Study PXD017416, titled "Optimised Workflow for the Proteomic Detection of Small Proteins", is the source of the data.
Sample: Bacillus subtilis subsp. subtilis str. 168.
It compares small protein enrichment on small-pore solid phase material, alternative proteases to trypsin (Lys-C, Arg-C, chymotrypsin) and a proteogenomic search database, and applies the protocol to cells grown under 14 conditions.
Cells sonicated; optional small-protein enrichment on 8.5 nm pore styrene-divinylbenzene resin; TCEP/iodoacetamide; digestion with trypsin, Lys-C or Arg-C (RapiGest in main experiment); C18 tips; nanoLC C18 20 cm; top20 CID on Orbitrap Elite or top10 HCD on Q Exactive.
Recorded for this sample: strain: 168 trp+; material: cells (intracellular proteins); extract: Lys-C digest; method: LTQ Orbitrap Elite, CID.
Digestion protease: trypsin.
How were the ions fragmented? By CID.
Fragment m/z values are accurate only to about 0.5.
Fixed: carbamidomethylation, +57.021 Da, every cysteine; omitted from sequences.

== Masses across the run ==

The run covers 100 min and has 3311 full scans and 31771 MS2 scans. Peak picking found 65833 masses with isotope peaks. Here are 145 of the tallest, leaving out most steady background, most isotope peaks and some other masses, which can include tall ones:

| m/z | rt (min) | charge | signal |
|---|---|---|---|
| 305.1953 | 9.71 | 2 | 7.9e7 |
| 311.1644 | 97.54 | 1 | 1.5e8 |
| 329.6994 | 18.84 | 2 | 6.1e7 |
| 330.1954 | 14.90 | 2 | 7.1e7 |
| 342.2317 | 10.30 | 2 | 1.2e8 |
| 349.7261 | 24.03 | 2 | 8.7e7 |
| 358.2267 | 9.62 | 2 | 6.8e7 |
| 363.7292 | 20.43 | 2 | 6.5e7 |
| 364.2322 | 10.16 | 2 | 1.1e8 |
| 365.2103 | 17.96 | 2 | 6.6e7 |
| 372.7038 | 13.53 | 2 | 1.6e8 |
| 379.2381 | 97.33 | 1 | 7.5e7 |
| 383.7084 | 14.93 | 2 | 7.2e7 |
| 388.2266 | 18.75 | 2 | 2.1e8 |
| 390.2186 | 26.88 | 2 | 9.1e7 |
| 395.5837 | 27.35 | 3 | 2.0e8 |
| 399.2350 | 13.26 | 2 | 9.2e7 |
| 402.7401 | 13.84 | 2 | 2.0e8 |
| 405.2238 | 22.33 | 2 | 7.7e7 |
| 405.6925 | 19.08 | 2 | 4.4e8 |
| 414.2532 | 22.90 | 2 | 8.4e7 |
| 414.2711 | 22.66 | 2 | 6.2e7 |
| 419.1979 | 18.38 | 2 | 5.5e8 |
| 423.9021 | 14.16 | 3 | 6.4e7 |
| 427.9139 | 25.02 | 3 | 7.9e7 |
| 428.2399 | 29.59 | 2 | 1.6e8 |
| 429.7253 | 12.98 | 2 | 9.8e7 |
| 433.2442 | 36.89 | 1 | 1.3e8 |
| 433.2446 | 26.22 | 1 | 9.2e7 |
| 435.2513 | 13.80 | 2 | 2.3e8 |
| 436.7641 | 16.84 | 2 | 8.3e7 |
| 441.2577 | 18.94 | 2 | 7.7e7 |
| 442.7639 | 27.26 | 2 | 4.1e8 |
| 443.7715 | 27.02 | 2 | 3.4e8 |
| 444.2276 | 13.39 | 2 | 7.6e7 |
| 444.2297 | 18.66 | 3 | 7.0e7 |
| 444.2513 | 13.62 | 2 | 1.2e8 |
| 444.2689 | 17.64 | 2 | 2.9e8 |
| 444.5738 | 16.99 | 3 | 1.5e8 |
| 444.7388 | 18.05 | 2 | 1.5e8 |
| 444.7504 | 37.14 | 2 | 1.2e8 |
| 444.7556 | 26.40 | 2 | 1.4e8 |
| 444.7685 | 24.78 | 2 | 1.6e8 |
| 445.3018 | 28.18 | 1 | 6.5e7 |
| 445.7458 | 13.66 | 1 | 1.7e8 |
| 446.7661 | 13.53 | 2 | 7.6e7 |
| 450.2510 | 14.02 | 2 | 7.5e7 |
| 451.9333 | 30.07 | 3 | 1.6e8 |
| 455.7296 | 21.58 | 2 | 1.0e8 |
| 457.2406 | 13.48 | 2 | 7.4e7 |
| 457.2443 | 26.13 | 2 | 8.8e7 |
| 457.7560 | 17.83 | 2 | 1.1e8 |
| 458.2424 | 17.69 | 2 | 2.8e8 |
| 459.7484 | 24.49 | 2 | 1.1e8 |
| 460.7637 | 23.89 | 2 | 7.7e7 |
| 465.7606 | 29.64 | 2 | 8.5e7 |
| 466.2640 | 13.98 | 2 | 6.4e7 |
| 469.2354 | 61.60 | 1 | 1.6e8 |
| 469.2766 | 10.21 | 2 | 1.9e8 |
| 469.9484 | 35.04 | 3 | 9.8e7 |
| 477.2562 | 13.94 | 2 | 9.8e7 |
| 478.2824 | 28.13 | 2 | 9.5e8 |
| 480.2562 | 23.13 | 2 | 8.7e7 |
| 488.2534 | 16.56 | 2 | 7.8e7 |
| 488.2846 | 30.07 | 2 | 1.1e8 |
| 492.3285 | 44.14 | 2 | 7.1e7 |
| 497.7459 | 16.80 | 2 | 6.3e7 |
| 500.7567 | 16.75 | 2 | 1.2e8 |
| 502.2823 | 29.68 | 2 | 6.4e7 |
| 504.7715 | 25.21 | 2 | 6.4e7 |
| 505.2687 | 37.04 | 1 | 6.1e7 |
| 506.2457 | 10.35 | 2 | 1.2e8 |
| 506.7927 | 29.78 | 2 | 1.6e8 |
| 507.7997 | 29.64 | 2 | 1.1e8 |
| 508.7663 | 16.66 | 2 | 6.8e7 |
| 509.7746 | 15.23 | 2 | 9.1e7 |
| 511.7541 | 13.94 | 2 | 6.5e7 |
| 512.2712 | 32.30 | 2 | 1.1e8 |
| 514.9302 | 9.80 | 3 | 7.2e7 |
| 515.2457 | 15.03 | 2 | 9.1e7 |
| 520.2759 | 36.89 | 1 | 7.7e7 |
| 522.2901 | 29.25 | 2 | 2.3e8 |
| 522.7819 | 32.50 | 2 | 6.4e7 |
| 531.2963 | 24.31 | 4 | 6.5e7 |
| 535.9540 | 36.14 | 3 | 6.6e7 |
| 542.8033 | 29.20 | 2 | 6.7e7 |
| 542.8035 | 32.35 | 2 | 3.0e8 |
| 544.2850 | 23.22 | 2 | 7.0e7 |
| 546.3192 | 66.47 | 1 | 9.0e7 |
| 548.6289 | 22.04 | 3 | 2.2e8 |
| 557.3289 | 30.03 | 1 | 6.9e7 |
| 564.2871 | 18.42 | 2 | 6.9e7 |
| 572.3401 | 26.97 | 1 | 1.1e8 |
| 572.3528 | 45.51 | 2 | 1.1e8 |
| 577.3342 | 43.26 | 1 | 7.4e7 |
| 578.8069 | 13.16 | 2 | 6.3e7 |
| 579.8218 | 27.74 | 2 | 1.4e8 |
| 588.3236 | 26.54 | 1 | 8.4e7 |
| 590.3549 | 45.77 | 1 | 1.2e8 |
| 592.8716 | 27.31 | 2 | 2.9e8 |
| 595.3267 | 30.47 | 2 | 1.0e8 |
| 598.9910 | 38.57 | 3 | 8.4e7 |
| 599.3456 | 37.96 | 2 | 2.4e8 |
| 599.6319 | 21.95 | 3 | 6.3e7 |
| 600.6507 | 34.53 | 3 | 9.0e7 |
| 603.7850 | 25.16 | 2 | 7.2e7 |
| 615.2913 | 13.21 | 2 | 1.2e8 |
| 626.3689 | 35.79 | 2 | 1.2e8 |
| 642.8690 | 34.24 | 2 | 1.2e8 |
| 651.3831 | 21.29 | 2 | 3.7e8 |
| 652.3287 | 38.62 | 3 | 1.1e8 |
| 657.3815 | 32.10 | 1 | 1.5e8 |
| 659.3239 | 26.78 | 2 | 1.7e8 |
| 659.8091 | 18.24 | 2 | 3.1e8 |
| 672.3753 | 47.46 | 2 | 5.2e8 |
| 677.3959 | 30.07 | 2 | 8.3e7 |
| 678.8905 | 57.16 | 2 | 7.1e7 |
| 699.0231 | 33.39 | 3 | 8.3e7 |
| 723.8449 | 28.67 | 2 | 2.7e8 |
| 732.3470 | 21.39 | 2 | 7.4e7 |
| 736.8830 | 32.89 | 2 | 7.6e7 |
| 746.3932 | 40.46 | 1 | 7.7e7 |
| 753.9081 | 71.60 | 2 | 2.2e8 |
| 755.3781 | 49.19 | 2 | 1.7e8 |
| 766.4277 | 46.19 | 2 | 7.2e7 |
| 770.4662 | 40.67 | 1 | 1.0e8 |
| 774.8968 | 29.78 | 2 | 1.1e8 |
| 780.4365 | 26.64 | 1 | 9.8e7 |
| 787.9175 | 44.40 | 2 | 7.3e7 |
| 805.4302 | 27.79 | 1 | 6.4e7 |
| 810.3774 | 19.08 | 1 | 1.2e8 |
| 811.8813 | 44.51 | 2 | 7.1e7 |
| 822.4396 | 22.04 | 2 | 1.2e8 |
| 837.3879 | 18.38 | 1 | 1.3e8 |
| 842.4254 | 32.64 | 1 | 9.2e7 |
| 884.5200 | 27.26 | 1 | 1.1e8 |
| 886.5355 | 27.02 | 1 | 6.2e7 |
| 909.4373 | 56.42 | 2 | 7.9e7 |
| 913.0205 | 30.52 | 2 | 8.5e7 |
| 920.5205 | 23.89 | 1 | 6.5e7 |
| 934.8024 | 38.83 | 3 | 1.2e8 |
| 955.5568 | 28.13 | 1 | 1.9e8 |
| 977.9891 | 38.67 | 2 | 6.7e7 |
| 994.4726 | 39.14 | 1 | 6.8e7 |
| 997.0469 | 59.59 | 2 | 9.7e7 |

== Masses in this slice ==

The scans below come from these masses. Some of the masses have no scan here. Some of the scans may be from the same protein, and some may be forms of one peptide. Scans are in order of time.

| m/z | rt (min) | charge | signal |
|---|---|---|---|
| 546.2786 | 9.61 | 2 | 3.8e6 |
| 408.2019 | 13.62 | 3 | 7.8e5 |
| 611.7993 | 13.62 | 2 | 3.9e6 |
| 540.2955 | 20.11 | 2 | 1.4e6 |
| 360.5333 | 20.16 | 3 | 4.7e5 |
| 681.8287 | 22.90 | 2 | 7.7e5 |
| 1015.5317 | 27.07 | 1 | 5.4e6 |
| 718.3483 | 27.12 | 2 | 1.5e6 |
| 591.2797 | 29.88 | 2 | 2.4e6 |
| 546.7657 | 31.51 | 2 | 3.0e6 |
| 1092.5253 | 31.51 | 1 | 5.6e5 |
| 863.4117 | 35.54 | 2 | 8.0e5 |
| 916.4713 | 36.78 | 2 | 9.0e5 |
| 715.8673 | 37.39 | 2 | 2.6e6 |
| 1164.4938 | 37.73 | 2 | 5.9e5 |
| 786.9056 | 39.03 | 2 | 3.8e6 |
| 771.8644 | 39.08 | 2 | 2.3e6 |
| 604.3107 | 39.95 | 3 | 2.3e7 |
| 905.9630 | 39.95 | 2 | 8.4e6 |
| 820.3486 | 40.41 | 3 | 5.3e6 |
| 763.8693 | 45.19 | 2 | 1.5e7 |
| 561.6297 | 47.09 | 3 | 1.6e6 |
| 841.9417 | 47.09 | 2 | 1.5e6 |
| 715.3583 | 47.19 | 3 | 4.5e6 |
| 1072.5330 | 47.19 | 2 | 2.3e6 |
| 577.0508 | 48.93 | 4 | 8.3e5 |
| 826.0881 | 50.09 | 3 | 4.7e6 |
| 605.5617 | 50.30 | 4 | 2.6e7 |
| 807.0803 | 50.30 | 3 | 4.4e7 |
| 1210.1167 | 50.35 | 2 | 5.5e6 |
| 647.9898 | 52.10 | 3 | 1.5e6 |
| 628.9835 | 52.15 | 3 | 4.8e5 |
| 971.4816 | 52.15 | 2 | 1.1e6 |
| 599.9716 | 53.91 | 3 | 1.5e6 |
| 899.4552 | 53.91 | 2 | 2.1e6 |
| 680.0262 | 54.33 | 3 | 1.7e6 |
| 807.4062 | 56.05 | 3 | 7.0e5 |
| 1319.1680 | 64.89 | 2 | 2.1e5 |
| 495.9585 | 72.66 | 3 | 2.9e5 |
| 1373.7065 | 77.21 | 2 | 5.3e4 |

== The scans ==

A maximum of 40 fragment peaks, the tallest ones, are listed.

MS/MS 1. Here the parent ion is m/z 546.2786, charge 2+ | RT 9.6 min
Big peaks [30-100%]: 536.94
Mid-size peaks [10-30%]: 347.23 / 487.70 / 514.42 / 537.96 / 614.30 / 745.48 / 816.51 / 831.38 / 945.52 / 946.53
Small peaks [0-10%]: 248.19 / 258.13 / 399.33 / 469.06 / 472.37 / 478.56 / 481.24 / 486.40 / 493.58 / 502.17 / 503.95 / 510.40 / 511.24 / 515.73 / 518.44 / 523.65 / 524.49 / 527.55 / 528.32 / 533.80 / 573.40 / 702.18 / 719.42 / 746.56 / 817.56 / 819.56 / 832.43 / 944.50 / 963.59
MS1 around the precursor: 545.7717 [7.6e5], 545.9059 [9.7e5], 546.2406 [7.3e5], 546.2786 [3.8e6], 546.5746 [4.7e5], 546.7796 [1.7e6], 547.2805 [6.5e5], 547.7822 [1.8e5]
Best match: RVTEQMAEK (near certain, 99%)
From: Nucleoside diphosphate kinase (ndk, P31103)
Peak identities:
536.94	p-H2O++
945.52	b8
816.51	b7
946.53	b8 M+1
745.48	b6
347.23	y3
614.30	b5
486.40	b4
817.56	b7 M+1
746.56	b6 M+1

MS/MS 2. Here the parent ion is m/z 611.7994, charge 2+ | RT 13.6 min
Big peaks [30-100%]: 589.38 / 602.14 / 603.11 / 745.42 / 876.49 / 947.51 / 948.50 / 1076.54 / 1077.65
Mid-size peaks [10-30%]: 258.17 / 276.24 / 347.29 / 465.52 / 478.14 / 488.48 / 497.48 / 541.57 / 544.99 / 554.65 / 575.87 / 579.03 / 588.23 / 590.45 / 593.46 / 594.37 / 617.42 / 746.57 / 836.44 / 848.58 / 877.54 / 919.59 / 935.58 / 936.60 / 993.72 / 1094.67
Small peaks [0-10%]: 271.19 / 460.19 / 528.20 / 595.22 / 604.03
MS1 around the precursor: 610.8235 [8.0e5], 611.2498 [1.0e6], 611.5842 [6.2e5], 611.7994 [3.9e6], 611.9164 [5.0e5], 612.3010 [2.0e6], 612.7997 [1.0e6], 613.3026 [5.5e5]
Against scan 1, the neutral mass is about 131.04 Da heavier. Recurring here: scan 1's y3. Moved by the same mass: that scan's b4 to 617.42 (b5 here), b5 to 745.42 (b6 here), b6 to 876.49 (b7 here), b7 to 947.51 (b8 here), b8 to 1076.54 (b9 here).
Best match: MRVTEQMAEK (near certain, 99%)
From: Nucleoside diphosphate kinase (ndk, P31103)
Peak identities:
1076.54	b9
947.51	b8
876.49	b7
745.42	b6
603.11	p-H2O++
1077.65	b9 M+1
948.50	b8 M+1
258.17	y2-H2O
877.54	b7 M+1
935.58	y8
347.29	y3
836.44	y7
746.57	b6 M+1
617.42	b5
276.24	y2
936.60	y8 M+1
271.19	b2-NH3

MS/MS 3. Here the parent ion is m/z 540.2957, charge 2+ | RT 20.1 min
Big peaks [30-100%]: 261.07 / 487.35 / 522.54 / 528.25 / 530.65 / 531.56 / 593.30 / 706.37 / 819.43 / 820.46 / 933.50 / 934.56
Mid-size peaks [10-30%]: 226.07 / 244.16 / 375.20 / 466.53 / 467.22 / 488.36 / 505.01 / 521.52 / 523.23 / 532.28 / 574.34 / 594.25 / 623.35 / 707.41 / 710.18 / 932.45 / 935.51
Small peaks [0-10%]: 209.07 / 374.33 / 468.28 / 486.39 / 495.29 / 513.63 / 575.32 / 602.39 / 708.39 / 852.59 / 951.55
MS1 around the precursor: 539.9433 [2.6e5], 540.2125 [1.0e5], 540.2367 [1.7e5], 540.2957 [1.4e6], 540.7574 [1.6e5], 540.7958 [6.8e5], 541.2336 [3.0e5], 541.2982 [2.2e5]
Best match: ARYSDILNK (near certain, 99%)
From: Putative antitoxin YutD (yutD, O32127)
Peak identities:
593.30	b5
819.43	b7
487.35	y4
531.56	p-H2O++
933.50	b8
706.37	b6
261.07	y2
820.46	b7 M+1
467.22	b8++
594.25	b5 M+1
707.41	b6 M+1
532.28	p-NH3++
488.36	y4 M+1
505.01	y8++
244.16	y2-NH3 or y4++
374.33	y3
852.59	y7
602.39	y5

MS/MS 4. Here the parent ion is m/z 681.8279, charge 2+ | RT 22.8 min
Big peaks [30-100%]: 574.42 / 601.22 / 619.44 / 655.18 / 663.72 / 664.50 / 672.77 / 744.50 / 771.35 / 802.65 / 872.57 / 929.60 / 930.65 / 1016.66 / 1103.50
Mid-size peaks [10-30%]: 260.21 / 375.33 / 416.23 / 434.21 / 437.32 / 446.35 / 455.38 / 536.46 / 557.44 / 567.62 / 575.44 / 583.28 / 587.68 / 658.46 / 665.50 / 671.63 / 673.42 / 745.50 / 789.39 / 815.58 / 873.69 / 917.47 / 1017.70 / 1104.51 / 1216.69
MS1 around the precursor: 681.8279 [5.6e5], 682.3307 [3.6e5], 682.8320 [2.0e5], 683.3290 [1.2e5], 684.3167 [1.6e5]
Best match: GSDSSGGAGIQADLK (near certain, 99%)
From: Pyridoxine kinase (pdxK, P39610)
Peak identities:
744.50	y7
929.60	y10
574.42	y5
672.77	p-H2O++
872.57	y9
1016.66	y11
771.35	b10-H2O
1103.50	b13
619.44	b8
930.65	y10 M+1
745.50	y7 M+1
446.35	y4
815.58	y8
789.39	b10
1216.69	b14
873.69	y9 M+1
260.21	b3 or y2
434.21	b5
1104.51	b13 M+1
375.33	y3
557.44	y5-NH3
917.47	b11
575.44	y5 M+1
1017.70	y11 M+1
416.23	b5-H2O

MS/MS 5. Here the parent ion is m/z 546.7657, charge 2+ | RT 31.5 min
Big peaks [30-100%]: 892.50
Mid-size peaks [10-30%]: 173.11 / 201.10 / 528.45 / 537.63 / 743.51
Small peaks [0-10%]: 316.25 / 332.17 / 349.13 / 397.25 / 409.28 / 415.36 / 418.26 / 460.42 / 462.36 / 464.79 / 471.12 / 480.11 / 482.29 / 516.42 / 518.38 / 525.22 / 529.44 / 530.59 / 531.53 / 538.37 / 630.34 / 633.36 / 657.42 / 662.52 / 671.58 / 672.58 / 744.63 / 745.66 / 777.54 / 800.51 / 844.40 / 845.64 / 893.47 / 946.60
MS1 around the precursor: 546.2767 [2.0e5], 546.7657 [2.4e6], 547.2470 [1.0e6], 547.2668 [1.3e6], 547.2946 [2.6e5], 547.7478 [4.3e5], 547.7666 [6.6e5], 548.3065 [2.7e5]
Best match: TVDDMIEAAK (near certain, 99%)
From: Pyridoxine kinase (pdxK, P39610)
Peak identities:
892.50	y8
537.63	p-H2O++
173.11	a2
893.47	y8 M+1
777.54	y7
531.53	y5
662.52	y6
418.26	y4
946.60	b9
316.25	b3
657.42	b6-H2O

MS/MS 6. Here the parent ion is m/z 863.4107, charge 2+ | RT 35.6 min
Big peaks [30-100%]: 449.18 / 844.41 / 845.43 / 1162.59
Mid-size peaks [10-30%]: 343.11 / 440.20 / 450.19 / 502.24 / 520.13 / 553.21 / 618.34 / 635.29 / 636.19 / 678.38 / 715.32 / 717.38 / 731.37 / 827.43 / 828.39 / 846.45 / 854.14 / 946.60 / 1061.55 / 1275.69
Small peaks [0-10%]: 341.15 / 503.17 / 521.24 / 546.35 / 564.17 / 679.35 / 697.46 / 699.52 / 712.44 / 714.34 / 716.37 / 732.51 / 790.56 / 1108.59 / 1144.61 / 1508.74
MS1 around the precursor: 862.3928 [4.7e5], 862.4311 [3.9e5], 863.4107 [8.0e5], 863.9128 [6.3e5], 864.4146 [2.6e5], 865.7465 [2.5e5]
Best match: TADYITDTNIEDGVAK (near certain, 99%)
From: 5-amino-6-(5-phospho-D-ribitylamino)uracil phosphatase YcsE (ycsE, P42962)
Peak identities:
845.43	y8
1162.59	y11
1061.55	y10
1275.69	y12
827.43	y8-H2O
846.45	y8 M+1
618.34	y6
946.60	y9
731.37	y7
828.39	y8-H2O M+1
1144.61	y11-H2O
564.17	b5
1508.74	b14
1108.59	b10
714.34	y7-NH3
546.35	b5-H2O

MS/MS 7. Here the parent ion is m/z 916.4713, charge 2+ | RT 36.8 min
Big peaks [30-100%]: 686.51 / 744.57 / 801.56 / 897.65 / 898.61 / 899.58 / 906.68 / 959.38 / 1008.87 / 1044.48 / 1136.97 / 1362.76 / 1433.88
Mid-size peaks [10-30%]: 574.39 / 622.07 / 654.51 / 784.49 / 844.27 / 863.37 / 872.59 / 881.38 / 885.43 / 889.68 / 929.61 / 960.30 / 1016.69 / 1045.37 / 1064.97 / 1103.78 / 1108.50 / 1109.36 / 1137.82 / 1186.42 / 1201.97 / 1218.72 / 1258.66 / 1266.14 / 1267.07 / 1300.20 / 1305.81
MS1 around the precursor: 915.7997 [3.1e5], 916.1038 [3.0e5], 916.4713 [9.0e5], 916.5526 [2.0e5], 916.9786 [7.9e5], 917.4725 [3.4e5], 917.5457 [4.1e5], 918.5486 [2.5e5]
Against scan 4, the neutral mass is about 469.29 Da heavier. The peaks in common include that scan's y5, y7, y9, y10 and y11. Moved by the same mass: scan 4's b10 to 1258.66 (b15 here).
Best match: ALTIAGSDSSGGAGIQADLK (near certain, 99%)
From: Pyridoxine kinase (pdxK, P39610)
Peak identities:
1362.76	y15
744.57	y7
1433.88	y16
1103.78	y12
1258.66	b15
1016.69	y11
574.39	y5
872.59	y9
929.61	y10
881.38	y19++
885.43	b10-H2O
1218.72	y13
1305.81	y14

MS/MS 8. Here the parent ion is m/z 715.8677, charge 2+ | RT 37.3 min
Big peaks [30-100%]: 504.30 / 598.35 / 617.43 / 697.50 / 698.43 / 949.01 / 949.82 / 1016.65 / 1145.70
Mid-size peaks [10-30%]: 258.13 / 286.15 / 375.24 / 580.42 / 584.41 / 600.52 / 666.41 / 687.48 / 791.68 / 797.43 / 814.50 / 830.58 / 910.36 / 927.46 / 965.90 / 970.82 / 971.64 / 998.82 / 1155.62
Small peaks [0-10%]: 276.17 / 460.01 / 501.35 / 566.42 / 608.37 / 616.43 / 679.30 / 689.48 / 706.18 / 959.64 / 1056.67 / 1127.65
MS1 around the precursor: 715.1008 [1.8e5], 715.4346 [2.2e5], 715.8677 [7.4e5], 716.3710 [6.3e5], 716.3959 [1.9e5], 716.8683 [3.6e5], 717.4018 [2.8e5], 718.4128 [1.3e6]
Best match: VWEGENVIEVTR (near certain, 99%)
From: Nucleoside diphosphate kinase (ndk, P31103)
Peak identities:
1145.70	y10
1016.65	y9
617.43	y5
697.50	b6-H2O
504.30	y4
830.58	y7
666.41	y11++
927.46	b8
286.15	b2
814.50	b7
1155.62	b10
797.43	b7-NH3
910.36	b8-NH3
258.13	a2 or y2-H2O
375.24	y3
1127.65	y10-H2O or a10
1056.67	b9
959.64	y8
276.17	y2

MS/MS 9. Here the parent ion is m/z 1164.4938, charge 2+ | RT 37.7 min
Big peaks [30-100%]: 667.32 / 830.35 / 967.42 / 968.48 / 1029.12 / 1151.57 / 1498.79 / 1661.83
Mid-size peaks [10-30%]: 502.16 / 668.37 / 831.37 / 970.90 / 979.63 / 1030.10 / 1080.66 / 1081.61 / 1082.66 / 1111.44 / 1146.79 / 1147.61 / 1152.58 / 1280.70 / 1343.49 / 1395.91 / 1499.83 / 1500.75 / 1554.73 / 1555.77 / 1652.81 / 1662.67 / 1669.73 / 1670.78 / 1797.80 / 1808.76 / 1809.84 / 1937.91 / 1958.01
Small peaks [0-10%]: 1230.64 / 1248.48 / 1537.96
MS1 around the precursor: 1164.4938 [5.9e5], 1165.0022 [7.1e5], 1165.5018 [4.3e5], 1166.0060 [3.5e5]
Best match: GTIVCQDCNEAIHYFEDEK (near certain, 99%)
From: Uncharacterized protein YkzW (ykzW, C0H410)
Peak identities:
967.42	y7
968.48	y7 M+1
1151.57	y9
830.35	y6
1498.79	b13
667.32	y5
1661.83	b14
1029.12	y16++
1662.67	b14 M+1
1499.83	b13 M+1
1554.73	y12
1080.66	y8
1670.78	y13 M+1
1808.76	b15
1555.77	y12 M+1
1809.84	b15 M+1
1343.49	b12-H2O
1669.73	y13
1958.01	y15
979.63	y15++
831.37	y6 M+1
1152.58	y9 M+1
1652.81	y13-NH3
1081.61	y8 M+1
1797.80	y14
1937.91	b16
668.37	y5 M+1
502.16	y4-H2O
1280.70	y10
1230.64	b11-H2O
1248.48	b11

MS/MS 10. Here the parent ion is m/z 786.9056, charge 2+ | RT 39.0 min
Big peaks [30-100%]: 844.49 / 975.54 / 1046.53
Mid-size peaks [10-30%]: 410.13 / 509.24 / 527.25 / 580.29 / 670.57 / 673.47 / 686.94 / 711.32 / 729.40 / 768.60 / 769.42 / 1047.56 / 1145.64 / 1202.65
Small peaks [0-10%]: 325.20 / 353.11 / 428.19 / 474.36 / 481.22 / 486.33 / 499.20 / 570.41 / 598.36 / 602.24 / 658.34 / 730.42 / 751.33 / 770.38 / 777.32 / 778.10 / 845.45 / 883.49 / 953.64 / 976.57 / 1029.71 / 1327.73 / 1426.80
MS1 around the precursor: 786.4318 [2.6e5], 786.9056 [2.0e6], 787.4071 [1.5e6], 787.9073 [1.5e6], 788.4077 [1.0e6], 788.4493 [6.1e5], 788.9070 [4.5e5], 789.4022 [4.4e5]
Best match: EAGLGVAMGNAQDIVK (near certain, 99%)
From: 5-amino-6-(5-phospho-D-ribitylamino)uracil phosphatase YcsE (ycsE, P42962)
Peak identities:
1046.53	y10
844.49	y8
975.54	y9
1202.65	y12
580.29	b7-H2O
729.40	b8
410.13	b5-H2O
509.24	b6-H2O
686.94	y14++
711.32	b8-H2O
527.25	b6
1047.56	y10 M+1
1145.64	y11
673.47	y6
499.20	a6
602.24	y5 or y12++
474.36	y4
598.36	b7
1327.73	b14
658.34	y13++
353.11	b4-H2O
976.57	y9 M+1
730.42	b8 M+1
845.45	y8 M+1
778.10	p-H2O++
570.41	a7
428.19	b5
883.49	b10-NH3

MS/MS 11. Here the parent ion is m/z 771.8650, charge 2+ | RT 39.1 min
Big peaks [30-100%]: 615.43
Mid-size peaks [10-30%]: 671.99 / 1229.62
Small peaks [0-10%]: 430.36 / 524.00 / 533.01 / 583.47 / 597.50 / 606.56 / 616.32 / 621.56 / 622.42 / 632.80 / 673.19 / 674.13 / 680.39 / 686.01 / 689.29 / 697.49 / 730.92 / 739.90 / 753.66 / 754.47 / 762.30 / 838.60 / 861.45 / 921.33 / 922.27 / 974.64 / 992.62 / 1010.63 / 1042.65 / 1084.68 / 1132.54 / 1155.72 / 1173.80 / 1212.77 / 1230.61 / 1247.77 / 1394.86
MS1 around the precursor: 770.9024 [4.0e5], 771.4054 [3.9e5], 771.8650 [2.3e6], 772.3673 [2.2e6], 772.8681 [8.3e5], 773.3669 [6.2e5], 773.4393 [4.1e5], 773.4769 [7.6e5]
Best match: EALPGTIRGDYGM(ox)F (near certain, 99%)
From: Nucleoside diphosphate kinase (ndk, P31103)
Peak identities:
615.43	y11++
1229.62	y11
671.99	y12++
533.01	y4
861.45	y7
1010.63	b10
1173.80	b11
974.64	y8
1155.72	b11-H2O
992.62	b10-H2O
838.60	b8

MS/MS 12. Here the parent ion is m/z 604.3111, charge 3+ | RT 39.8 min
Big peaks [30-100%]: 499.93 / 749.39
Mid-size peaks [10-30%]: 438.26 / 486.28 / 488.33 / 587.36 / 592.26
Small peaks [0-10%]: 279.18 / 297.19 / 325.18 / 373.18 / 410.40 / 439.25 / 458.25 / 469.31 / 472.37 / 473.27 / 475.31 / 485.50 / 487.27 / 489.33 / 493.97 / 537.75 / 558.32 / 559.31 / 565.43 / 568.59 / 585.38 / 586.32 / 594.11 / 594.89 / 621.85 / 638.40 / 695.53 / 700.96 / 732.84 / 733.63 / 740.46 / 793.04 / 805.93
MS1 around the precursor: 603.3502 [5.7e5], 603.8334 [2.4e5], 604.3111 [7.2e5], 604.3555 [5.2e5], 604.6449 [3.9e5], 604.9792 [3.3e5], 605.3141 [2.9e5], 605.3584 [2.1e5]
Best match: EALPGTIRGDYGMFVGK (near certain, 99%)
From: Nucleoside diphosphate kinase (ndk, P31103)
Peak identities:
499.93	y14+++
749.39	y14++
587.36	b11++
621.85	y11++
700.96	y13++
805.93	y15++
565.43	y10++
638.40	y6

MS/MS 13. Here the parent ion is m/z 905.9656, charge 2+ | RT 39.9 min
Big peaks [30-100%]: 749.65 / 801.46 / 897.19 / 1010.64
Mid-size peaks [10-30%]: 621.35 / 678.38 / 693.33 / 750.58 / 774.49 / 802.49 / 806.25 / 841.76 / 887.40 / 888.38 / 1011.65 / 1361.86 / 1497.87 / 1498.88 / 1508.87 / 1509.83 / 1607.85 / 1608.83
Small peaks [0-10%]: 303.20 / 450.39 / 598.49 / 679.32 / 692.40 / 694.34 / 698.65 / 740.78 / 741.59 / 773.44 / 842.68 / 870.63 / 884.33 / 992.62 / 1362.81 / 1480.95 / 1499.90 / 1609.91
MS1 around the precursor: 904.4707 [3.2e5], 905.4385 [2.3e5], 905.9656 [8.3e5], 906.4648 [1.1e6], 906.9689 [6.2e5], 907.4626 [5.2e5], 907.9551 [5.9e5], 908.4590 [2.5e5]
Relative to scan 11, this peptide measures about 268.20 Da heavier. Recurring here: scan 11's b10. Moved by the same mass, divided by the ion's charge: that scan's y4 to 801.46 (y7 here), y11 to 1497.87 (y14 here), y11++ to 749.65 (y14++ here), y12++ to 806.25 (y15++ here).
Best match: EALPGTIRGDYGMFVGK (near certain, 99%)
From: Nucleoside diphosphate kinase (ndk, P31103)
Peak identities:
749.65	y14++
897.19	p-H2O++
801.46	y7
1010.64	b10
841.76	y16++
1011.65	b10 M+1
1607.85	b15
1608.83	b15 M+1
1497.87	y14
1508.87	b14
1498.88	y14 M+1
1361.86	b13
806.25	y15++
1509.83	b14 M+1
802.49	y7 M+1
621.35	y6-NH3
1362.81	b13 M+1
992.62	b10-H2O
450.39	y4
303.20	y3

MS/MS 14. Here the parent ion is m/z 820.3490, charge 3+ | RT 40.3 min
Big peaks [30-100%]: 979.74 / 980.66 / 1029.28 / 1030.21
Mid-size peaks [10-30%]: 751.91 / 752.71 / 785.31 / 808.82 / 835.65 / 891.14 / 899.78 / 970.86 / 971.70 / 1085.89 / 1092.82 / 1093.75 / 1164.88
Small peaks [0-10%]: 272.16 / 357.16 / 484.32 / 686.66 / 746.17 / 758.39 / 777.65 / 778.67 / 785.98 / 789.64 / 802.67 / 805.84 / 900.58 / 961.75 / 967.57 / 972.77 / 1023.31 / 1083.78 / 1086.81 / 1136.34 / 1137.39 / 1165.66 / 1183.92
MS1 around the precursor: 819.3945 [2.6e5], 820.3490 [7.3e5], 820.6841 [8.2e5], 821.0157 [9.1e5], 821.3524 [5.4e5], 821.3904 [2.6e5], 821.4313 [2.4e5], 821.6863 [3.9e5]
Compared with scan 9, the neutral mass is about 131.05 Da heavier. Recurring here: scan 9's y7, y15++ and y16++.
Best match: MGTIVCQDCNEAIHYFEDEK (near certain, 99%)
From: Uncharacterized protein YkzW (ykzW, C0H410)
Peak identities:
1029.28	y16++
979.74	y15++
1085.89	y17++
899.78	y14++
1092.82	b18++
1164.88	y19++
835.65	y13++
777.65	y12++
484.32	b5-H2O or y7++
967.57	y7
272.16	b3-H2O
1136.34	y18++

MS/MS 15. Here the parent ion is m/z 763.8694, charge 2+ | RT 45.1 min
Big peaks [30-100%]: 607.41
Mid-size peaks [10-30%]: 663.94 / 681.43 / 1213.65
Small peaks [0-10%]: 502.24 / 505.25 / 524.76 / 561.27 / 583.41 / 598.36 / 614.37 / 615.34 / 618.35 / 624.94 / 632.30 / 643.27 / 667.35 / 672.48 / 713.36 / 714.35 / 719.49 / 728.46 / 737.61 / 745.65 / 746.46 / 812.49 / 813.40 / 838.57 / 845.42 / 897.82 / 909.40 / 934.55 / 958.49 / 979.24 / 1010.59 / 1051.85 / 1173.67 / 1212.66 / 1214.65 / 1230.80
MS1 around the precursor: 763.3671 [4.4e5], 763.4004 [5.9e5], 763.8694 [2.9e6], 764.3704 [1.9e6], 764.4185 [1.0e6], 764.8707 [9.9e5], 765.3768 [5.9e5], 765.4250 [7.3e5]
Against scan 11, the neutral mass is about 15.99 Da lighter. Recurring here: scan 11's b8, b10 and b11. Moved by the same mass, divided by the ion's charge: that scan's y7 to 845.42, y8 to 958.49, y11 to 1213.65, y11++ to 607.41, y12++ to 663.94.
Best match: EALPGTIRGDYGMF (near certain, 99%)
From: Nucleoside diphosphate kinase (ndk, P31103)
Peak identities:
607.41	y11++
1213.65	y11
681.43	b13++
663.94	y12++
1214.65	y11 M+1
1212.66	b12-H2O
632.30	y5
845.42	y7
614.37	y5-H2O
1010.59	b10
1230.80	b12
1173.67	b11
958.49	y8
838.57	b8

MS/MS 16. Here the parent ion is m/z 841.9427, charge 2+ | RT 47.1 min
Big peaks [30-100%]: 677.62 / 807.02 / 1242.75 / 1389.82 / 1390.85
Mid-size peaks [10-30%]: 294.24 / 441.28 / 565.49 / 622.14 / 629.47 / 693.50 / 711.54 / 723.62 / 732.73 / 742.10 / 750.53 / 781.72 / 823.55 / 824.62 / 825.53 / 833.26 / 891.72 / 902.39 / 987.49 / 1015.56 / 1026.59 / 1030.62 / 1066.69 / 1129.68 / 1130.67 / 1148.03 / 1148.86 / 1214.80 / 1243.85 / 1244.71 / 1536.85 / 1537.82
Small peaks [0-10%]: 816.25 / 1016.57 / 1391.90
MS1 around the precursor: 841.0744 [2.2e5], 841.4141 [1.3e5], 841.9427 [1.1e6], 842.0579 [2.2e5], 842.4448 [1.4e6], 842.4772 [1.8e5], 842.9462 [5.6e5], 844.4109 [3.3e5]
Best match: SLESAEREINIFFK (near certain, 99%)
From: Nucleoside diphosphate kinase (ndk, P31103)
Peak identities:
1242.75	b11
1389.82	b12
1390.85	b12 M+1
677.62	y11++
1129.68	b10
1243.85	b11 M+1
1015.56	b9
441.28	y3
622.14	b11++
1536.85	b13
833.26	p-H2O++
1130.67	b10 M+1
1537.82	b13 M+1
902.39	b8
565.49	b10++
742.10	y12++
1066.69	y8
781.72	y6
294.24	y2
1016.57	b9 M+1

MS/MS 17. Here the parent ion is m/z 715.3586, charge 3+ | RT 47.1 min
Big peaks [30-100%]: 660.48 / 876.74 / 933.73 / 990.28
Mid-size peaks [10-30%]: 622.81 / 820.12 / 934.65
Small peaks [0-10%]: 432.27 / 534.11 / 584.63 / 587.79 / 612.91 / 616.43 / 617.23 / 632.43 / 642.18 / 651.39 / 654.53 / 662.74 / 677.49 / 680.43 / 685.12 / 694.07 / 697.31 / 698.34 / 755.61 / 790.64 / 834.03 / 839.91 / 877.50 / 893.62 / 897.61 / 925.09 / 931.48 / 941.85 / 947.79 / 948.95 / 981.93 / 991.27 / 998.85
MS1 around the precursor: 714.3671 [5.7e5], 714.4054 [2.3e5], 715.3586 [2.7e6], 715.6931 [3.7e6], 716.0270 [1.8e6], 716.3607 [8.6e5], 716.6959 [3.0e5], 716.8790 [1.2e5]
Best match: NIIHGSDSLESAEREINIF (near certain, 99%)
From: Nucleoside diphosphate kinase (ndk, P31103)
Peak identities:
933.73	b17++
876.74	b16++
990.28	b18++
660.48	b18+++ or y11++
622.81	b17+++
820.12	b15++
834.03	y15++
755.61	b14++
612.91	b12++

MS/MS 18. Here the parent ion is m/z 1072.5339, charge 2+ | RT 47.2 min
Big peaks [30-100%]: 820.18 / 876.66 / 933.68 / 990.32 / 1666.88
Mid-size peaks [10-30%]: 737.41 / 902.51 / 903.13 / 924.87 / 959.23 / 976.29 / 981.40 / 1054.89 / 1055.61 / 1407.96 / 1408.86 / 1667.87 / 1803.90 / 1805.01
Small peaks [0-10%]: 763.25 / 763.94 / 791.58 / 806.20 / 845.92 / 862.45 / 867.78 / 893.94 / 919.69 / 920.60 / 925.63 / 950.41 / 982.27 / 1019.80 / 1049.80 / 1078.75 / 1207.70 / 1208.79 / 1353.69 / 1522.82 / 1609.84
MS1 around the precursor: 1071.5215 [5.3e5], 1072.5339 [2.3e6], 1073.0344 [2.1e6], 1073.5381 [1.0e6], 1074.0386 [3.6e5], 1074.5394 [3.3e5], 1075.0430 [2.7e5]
Same neutral mass as scan 17, in a different charge state and at about the same time. Recurring here: that scan's b15++, b16++, b17++ and b18++.
Best match: NIIHGSDSLESAEREINIF (near certain, 99%)
From: Nucleoside diphosphate kinase (ndk, P31103)
Peak identities:
990.32	b18++
933.68	b17++
876.66	b16++
820.18	b15++
1666.88	y15
1407.96	y12
902.51	y7-H2O or y16++
959.23	y17++
1667.87	y15 M+1
1803.90	y16
737.41	b7
1408.86	y12 M+1
1805.01	y16 M+1
791.58	y6
1207.70	y10
1208.79	y10 M+1
920.60	y7
1609.84	y14
1078.75	y9
1353.69	b13
1522.82	y13
919.69	b9-H2O

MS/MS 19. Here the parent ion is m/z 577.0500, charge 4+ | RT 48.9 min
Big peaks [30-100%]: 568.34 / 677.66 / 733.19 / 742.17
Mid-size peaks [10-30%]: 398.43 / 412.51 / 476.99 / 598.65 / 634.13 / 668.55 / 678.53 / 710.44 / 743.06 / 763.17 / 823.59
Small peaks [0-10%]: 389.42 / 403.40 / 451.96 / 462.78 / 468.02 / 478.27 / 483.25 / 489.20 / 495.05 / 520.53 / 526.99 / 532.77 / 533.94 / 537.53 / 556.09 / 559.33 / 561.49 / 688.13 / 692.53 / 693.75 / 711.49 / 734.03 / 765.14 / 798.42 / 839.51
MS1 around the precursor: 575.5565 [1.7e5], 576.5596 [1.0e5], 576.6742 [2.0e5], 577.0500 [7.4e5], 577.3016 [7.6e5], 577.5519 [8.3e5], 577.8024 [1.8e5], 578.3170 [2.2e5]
Best match: IIHGSDSLESAEREINIFFK (near certain, 99%)
From: Nucleoside diphosphate kinase (ndk, P31103)
Peak identities:
677.66	y11++
742.17	y12++
733.19	y12-H2O++
710.44	b7
476.99	b9++
634.13	y10++
598.65	y9++
412.51	b8++
668.55	y5
823.59	b8
763.17	b14++
403.40	b4-H2O
692.53	b7-H2O
520.53	b10++
711.49	b7 M+1

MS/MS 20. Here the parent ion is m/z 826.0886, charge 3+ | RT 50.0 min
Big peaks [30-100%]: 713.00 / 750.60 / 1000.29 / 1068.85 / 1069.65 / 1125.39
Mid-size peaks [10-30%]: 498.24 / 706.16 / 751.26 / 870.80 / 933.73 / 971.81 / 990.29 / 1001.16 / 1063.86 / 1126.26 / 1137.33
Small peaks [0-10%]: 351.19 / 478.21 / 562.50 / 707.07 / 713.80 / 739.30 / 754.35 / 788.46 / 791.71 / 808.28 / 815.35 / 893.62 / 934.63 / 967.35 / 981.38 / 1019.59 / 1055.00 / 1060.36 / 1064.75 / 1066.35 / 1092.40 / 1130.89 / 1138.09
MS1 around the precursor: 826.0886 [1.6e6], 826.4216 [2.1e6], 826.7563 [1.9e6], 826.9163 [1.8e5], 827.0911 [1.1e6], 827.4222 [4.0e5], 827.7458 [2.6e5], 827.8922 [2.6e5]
Best match: no reliable match

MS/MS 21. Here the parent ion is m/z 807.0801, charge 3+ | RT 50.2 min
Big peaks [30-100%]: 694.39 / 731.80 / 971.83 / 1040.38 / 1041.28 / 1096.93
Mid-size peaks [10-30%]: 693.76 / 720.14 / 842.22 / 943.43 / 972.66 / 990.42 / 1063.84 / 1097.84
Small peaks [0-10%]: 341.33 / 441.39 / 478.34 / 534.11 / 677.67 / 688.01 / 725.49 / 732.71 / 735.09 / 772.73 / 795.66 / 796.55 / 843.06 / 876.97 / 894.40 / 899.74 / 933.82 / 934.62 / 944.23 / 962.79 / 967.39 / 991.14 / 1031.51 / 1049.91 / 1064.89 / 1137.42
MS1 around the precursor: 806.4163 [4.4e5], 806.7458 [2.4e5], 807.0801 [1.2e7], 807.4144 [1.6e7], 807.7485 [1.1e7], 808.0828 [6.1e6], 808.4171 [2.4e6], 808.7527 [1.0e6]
Best match: NIIHGSDSLESAEREINIFFK (near certain, 99%)
From: Nucleoside diphosphate kinase (ndk, P31103)
Peak identities:
1040.38	y18++
971.83	y17++
731.80	y19+++
1096.93	y19++
693.76	y18+++
990.42	b18++
842.22	y14++
1063.84	b19++
720.14	b7-NH3
943.43	y16++
677.67	y11++ or b13++
441.39	y3
478.34	b4
899.74	y15++
341.33	b3

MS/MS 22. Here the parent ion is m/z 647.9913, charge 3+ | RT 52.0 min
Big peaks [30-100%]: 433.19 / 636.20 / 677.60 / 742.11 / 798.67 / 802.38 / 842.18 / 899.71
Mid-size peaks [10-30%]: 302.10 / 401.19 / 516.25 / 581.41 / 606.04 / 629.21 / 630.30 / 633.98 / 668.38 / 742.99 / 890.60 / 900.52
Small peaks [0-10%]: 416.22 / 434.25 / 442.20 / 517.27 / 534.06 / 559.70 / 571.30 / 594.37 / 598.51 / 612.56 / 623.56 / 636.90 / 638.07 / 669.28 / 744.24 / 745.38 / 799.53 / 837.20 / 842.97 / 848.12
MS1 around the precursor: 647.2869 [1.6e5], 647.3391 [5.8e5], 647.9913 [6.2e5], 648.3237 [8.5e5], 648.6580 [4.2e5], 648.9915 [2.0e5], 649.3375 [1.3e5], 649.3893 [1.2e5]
Relative to scan 19, the neutral mass is about 363.22 Da lighter. Shared peaks include scan 19's y5, y9++, y10++, y11++ and y12++. Shifted by that mass, divided by the ion's charge: that scan's b14++ to 581.41 (b11++ here).
Best match: GSDSLESAEREINIFFK (near certain, 99%)
From: Nucleoside diphosphate kinase (ndk, P31103)
Peak identities:
742.11	y12++
899.71	y15++
677.60	y11++
842.18	y14++
798.67	y13++
633.98	y10++
668.38	y5
581.41	b11++
598.51	y9++
442.20	b5-H2O
638.07	b12++
571.30	b6-H2O
534.06	y8++

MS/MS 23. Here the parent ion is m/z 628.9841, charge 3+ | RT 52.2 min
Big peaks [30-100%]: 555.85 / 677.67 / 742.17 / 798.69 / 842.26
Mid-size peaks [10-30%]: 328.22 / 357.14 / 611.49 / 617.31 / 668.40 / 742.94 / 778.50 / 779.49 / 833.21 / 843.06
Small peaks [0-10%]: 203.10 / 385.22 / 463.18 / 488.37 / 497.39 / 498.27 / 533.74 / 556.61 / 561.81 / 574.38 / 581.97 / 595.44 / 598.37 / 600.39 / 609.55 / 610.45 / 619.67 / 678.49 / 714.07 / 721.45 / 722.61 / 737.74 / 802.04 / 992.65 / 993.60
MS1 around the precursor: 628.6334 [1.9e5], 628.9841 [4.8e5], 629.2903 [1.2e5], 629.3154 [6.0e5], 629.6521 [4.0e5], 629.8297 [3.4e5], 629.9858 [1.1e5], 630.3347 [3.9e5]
Compared with scan 22, the neutral mass is about 57.02 Da lighter. Recurring here: scan 22's y5, y8++, y9++, y11++, y12++, y13++ and y14++. Shifted by that mass, divided by the ion's charge: scan 22's b12++ to 609.55 (b11++ here).
Best match: SDSLESAEREINIFFK (near certain, 99%)
From: Nucleoside diphosphate kinase (ndk, P31103)
Peak identities:
742.17	y12++
842.26	y14++
677.67	y11++
798.69	y13++
555.85	y14-H2O+++
833.21	y14-H2O++
668.40	y5
600.39	b11-H2O++ or y15+++
385.22	b4-H2O
561.81	y14+++
609.55	b11++
598.37	y9++
533.74	y8++
203.10	b2
488.37	b9++

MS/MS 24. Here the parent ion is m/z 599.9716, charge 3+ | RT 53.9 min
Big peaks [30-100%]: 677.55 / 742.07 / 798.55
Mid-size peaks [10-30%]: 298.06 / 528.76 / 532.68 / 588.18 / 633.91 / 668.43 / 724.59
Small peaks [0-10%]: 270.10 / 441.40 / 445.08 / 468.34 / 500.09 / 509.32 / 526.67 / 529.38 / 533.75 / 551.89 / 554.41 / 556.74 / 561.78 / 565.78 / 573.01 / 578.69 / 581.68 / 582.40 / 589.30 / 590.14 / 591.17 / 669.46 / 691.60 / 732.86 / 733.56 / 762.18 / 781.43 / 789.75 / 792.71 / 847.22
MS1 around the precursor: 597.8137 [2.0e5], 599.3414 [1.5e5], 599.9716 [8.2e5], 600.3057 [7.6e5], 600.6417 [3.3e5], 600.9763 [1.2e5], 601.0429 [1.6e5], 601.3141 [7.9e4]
Relative to scan 23, the neutral mass is about 87.04 Da lighter. Shared peaks include that scan's y5, y11++, y12++ and y13++. Shifted by that mass, divided by the ion's charge: that scan's b11++ to 565.78 (b10++ here), y14+++ to 532.68 (y13+++ here).
Best match: DSLESAEREINIFFK (near certain, 99%)
From: Nucleoside diphosphate kinase (ndk, P31103)
Peak identities:
742.07	y12++
677.55	y11++
798.55	y13++
532.68	y13+++
668.43	y5
633.91	y10++
298.06	b3-H2O
732.86	y12-H2O++
669.46	y5 M+1
781.43	y6
509.32	b9++
554.41	y4
441.40	y3
565.78	b10++

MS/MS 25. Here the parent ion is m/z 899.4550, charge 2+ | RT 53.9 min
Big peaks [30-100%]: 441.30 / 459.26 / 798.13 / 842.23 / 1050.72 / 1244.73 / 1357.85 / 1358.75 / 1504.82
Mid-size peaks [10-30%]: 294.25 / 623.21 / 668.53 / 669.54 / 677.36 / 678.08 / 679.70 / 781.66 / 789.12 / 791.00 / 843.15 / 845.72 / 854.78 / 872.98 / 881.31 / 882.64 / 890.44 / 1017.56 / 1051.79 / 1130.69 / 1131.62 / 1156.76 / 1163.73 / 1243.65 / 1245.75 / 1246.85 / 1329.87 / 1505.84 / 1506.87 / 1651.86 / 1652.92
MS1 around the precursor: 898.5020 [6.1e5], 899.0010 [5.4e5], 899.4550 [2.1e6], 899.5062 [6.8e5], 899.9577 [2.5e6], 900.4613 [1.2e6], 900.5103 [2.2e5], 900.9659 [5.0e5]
Same neutral mass as scan 24, at another charge and at about the same time. Shared peaks include scan 24's y3, y5, y6 and y11++.
Best match: DSLESAEREINIFFK (near certain, 99%)
From: Nucleoside diphosphate kinase (ndk, P31103)
Peak identities:
842.23	y14++
1357.85	b12
1504.82	b13
441.30	y3
1244.73	b11
1358.75	b12 M+1
1505.84	b13 M+1
1130.69	b10
668.53	y5
679.70	b12++
1651.86	b14
677.36	y11++
1131.62	b10 M+1
1245.75	b11 M+1
1017.56	b9
1652.92	b14 M+1
890.44	p-H2O++
623.21	b11++
669.54	y5 M+1
294.25	y2
781.66	y6

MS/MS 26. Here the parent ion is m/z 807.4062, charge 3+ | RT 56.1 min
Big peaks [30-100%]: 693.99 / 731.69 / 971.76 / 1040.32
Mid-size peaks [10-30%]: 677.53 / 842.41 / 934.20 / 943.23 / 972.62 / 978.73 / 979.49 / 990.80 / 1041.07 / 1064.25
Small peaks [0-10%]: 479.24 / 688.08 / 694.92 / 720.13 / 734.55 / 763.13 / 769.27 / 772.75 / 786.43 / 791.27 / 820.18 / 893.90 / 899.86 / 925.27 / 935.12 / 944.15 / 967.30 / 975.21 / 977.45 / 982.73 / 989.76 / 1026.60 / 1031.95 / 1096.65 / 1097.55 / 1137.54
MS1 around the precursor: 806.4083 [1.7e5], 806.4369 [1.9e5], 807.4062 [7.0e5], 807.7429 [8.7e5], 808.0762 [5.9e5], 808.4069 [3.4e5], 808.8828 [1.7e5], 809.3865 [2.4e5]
Relative to scan 21, this peptide measures about 0.98 Da heavier. The peaks in common include that scan's b19++, y14++, y15++, y16++, y17++, y18++, y18+++ and y19+++.
Best match: NIIHGSDSLESAEREIN(deam)IFFK (toss-up, 55%) / N(deam)IIHGSDSLESAEREINIFFK (long shot, 25%) / something else (long shot, 20%)
From: Nucleoside diphosphate kinase (ndk, P31103)
Peak identities for the first candidate:
693.99	y18+++
971.76	y17++
1040.32	y18++
731.69	y19+++
1064.25	b19++
842.41	y14++
943.23	y16++
990.80	b18++
934.20	b17++
677.53	b13++
1137.54	b20++
820.18	b15++
899.86	y15++

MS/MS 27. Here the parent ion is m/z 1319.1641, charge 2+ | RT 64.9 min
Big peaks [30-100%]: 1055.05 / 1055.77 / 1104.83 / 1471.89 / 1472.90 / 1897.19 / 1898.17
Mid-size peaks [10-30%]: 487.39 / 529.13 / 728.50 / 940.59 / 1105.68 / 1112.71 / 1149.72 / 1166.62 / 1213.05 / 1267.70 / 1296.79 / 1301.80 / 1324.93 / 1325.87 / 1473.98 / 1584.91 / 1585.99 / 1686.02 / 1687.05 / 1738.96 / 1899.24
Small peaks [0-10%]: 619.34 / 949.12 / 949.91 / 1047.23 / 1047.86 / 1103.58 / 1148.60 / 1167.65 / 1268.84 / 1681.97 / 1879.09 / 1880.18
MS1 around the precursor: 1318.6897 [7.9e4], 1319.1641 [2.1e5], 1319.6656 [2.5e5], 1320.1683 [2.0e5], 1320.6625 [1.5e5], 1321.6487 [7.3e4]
Best match: AVDENPDPNTIFGYGFTALQAGLVK (very likely, 90%)
From: TPR repeat-containing protein YpiA (ypiA, P54389)
Peak identities:
1471.89	y14
1472.90	y14 M+1
1897.19	y18
1104.83	y11
1898.17	y18 M+1
1055.05	y20++
1584.91	y15
1585.99	y15 M+1
529.13	b5
728.50	y7
1267.70	y12
1166.62	b11
1324.93	y13
1149.72	b11-NH3
1105.68	y11 M+1
1325.87	y13 M+1
1296.79	b12-NH3
1687.05	y16 M+1
1686.02	y16
487.39	y5
1268.84	y12 M+1
1047.86	y10
1879.09	y18-H2O
1148.60	b11-H2O
1167.65	b11 M+1
949.12	y18++
1880.18	y18-H2O M+1

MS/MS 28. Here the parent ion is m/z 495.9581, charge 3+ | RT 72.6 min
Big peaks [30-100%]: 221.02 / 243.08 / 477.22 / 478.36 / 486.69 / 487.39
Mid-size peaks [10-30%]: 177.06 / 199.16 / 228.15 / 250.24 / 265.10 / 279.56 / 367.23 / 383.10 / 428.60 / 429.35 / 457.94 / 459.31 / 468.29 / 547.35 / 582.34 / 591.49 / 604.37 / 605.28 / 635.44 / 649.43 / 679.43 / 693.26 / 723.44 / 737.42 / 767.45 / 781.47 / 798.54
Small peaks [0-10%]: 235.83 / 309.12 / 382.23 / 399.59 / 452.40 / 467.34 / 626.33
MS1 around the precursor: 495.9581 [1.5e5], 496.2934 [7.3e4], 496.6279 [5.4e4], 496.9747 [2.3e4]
Best match: no reliable match

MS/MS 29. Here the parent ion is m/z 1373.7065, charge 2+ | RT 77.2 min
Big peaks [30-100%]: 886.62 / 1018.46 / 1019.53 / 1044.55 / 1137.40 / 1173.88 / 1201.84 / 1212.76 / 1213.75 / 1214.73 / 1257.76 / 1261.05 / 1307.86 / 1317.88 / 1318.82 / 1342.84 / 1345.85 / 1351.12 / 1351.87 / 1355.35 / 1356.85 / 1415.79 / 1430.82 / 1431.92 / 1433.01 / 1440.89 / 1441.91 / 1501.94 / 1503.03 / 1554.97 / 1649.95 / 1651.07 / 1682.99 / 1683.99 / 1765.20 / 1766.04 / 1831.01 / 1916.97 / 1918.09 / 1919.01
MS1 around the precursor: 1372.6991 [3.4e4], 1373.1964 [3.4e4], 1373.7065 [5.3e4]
Best match: SILDNEPVIDFALGELYFAQGAYAK as its M+2 isotope (toss-up, 55%) / something else (toss-up, 45%)
From: TPR repeat-containing protein YpiA (ypiA, P54389), if the peptide is right
Peak identities:
1317.88	y12
1018.46	y9
1019.53	y9 M+1
1430.82	y13
1501.94	y14

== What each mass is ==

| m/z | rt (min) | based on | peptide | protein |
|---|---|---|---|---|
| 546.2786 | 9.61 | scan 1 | RVTEQMAEK | ndk |
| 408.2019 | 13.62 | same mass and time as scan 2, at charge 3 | MRVTEQMAEK | ndk |
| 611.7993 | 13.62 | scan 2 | MRVTEQMAEK | ndk |
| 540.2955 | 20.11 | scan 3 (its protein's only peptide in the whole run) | ARYSDILNK | yutD (rests on one peptide) |
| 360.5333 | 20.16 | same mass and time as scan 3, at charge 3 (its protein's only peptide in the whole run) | ARYSDILNK | yutD (rests on one peptide) |
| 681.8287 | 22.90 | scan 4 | GSDSSGGAGIQADLK | pdxK |
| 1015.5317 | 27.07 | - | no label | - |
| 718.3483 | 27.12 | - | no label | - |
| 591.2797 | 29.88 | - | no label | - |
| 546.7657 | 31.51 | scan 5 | TVDDMIEAAK | pdxK |
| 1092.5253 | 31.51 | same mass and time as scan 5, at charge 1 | TVDDMIEAAK | pdxK |
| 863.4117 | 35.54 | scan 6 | TADYITDTNIEDGVAK | ycsE |
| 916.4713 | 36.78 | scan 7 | ALTIAGSDSSGGAGIQADLK | pdxK |
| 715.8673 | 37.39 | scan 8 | VWEGENVIEVTR | ndk |
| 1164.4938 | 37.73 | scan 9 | GTIVCQDCNEAIHYFEDEK | ykzW |
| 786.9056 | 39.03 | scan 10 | EAGLGVAMGNAQDIVK | ycsE |
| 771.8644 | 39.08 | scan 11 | EALPGTIRGDYGM(ox)F | ndk |
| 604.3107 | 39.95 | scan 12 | EALPGTIRGDYGMFVGK | ndk |
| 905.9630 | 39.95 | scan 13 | EALPGTIRGDYGMFVGK | ndk |
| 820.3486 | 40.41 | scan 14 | MGTIVCQDCNEAIHYFEDEK | ykzW |
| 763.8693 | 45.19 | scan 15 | EALPGTIRGDYGMF | ndk |
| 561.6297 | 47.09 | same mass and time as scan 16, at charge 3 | SLESAEREINIFFK | ndk |
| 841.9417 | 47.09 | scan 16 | SLESAEREINIFFK | ndk |
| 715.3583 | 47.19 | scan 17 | NIIHGSDSLESAEREINIF | ndk |
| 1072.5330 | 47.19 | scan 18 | NIIHGSDSLESAEREINIF | ndk |
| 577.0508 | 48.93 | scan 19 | IIHGSDSLESAEREINIFFK | ndk |
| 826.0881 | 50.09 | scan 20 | no label | - |
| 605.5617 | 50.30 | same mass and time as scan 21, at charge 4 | NIIHGSDSLESAEREINIFFK | ndk |
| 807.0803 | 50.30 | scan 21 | NIIHGSDSLESAEREINIFFK | ndk |
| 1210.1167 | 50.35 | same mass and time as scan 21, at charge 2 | NIIHGSDSLESAEREINIFFK | ndk |
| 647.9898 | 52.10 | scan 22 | GSDSLESAEREINIFFK | ndk |
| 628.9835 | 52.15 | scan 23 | SDSLESAEREINIFFK | ndk |
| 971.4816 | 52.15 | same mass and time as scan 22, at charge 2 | GSDSLESAEREINIFFK | ndk |
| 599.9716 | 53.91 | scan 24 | DSLESAEREINIFFK | ndk |
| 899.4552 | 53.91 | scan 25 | DSLESAEREINIFFK | ndk |
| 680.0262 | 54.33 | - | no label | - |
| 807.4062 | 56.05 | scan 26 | NIIHGSDSLESAEREIN(deam)IFFK (site uncertain) | ndk |
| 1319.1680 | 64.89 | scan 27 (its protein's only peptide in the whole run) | AVDENPDPNTIFGYGFTALQAGLVK | ypiA (rests on one peptide) |
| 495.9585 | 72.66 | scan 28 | no label | - |
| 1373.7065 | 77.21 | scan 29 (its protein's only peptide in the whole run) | SILDNEPVIDFALGELYFAQGAYAK as its M+2 isotope (uncertain) | ypiA, if the peptide is right (rests on one peptide) |

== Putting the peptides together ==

- Scans 1, 2, 8, 11, 12, 13, 15, 16, 17, 18, 19, 21, 22, 23, 24, 25 and 26: 12 peptides of Nucleoside diphosphate kinase (ndk, P31103). These scans cover residues 39-48, 75-86 and 96-133 of its 149 residues.
- Scans 4, 5 and 7: 3 peptides of Pyridoxine kinase (pdxK, P39610). These scans cover residues 6-25 and 156-165 of its 271 residues.
- Scans 6 and 10: 2 peptides of 5-amino-6-(5-phospho-D-ribitylamino)uracil phosphatase YcsE (ycsE, P42962). These scans cover residues 210-225 and 227-242 of its 249 residues.
- Scans 9 and 14: 2 peptides of Uncharacterized protein YkzW (ykzW, C0H410). These scans cover residues 1-20 of its 39 residues.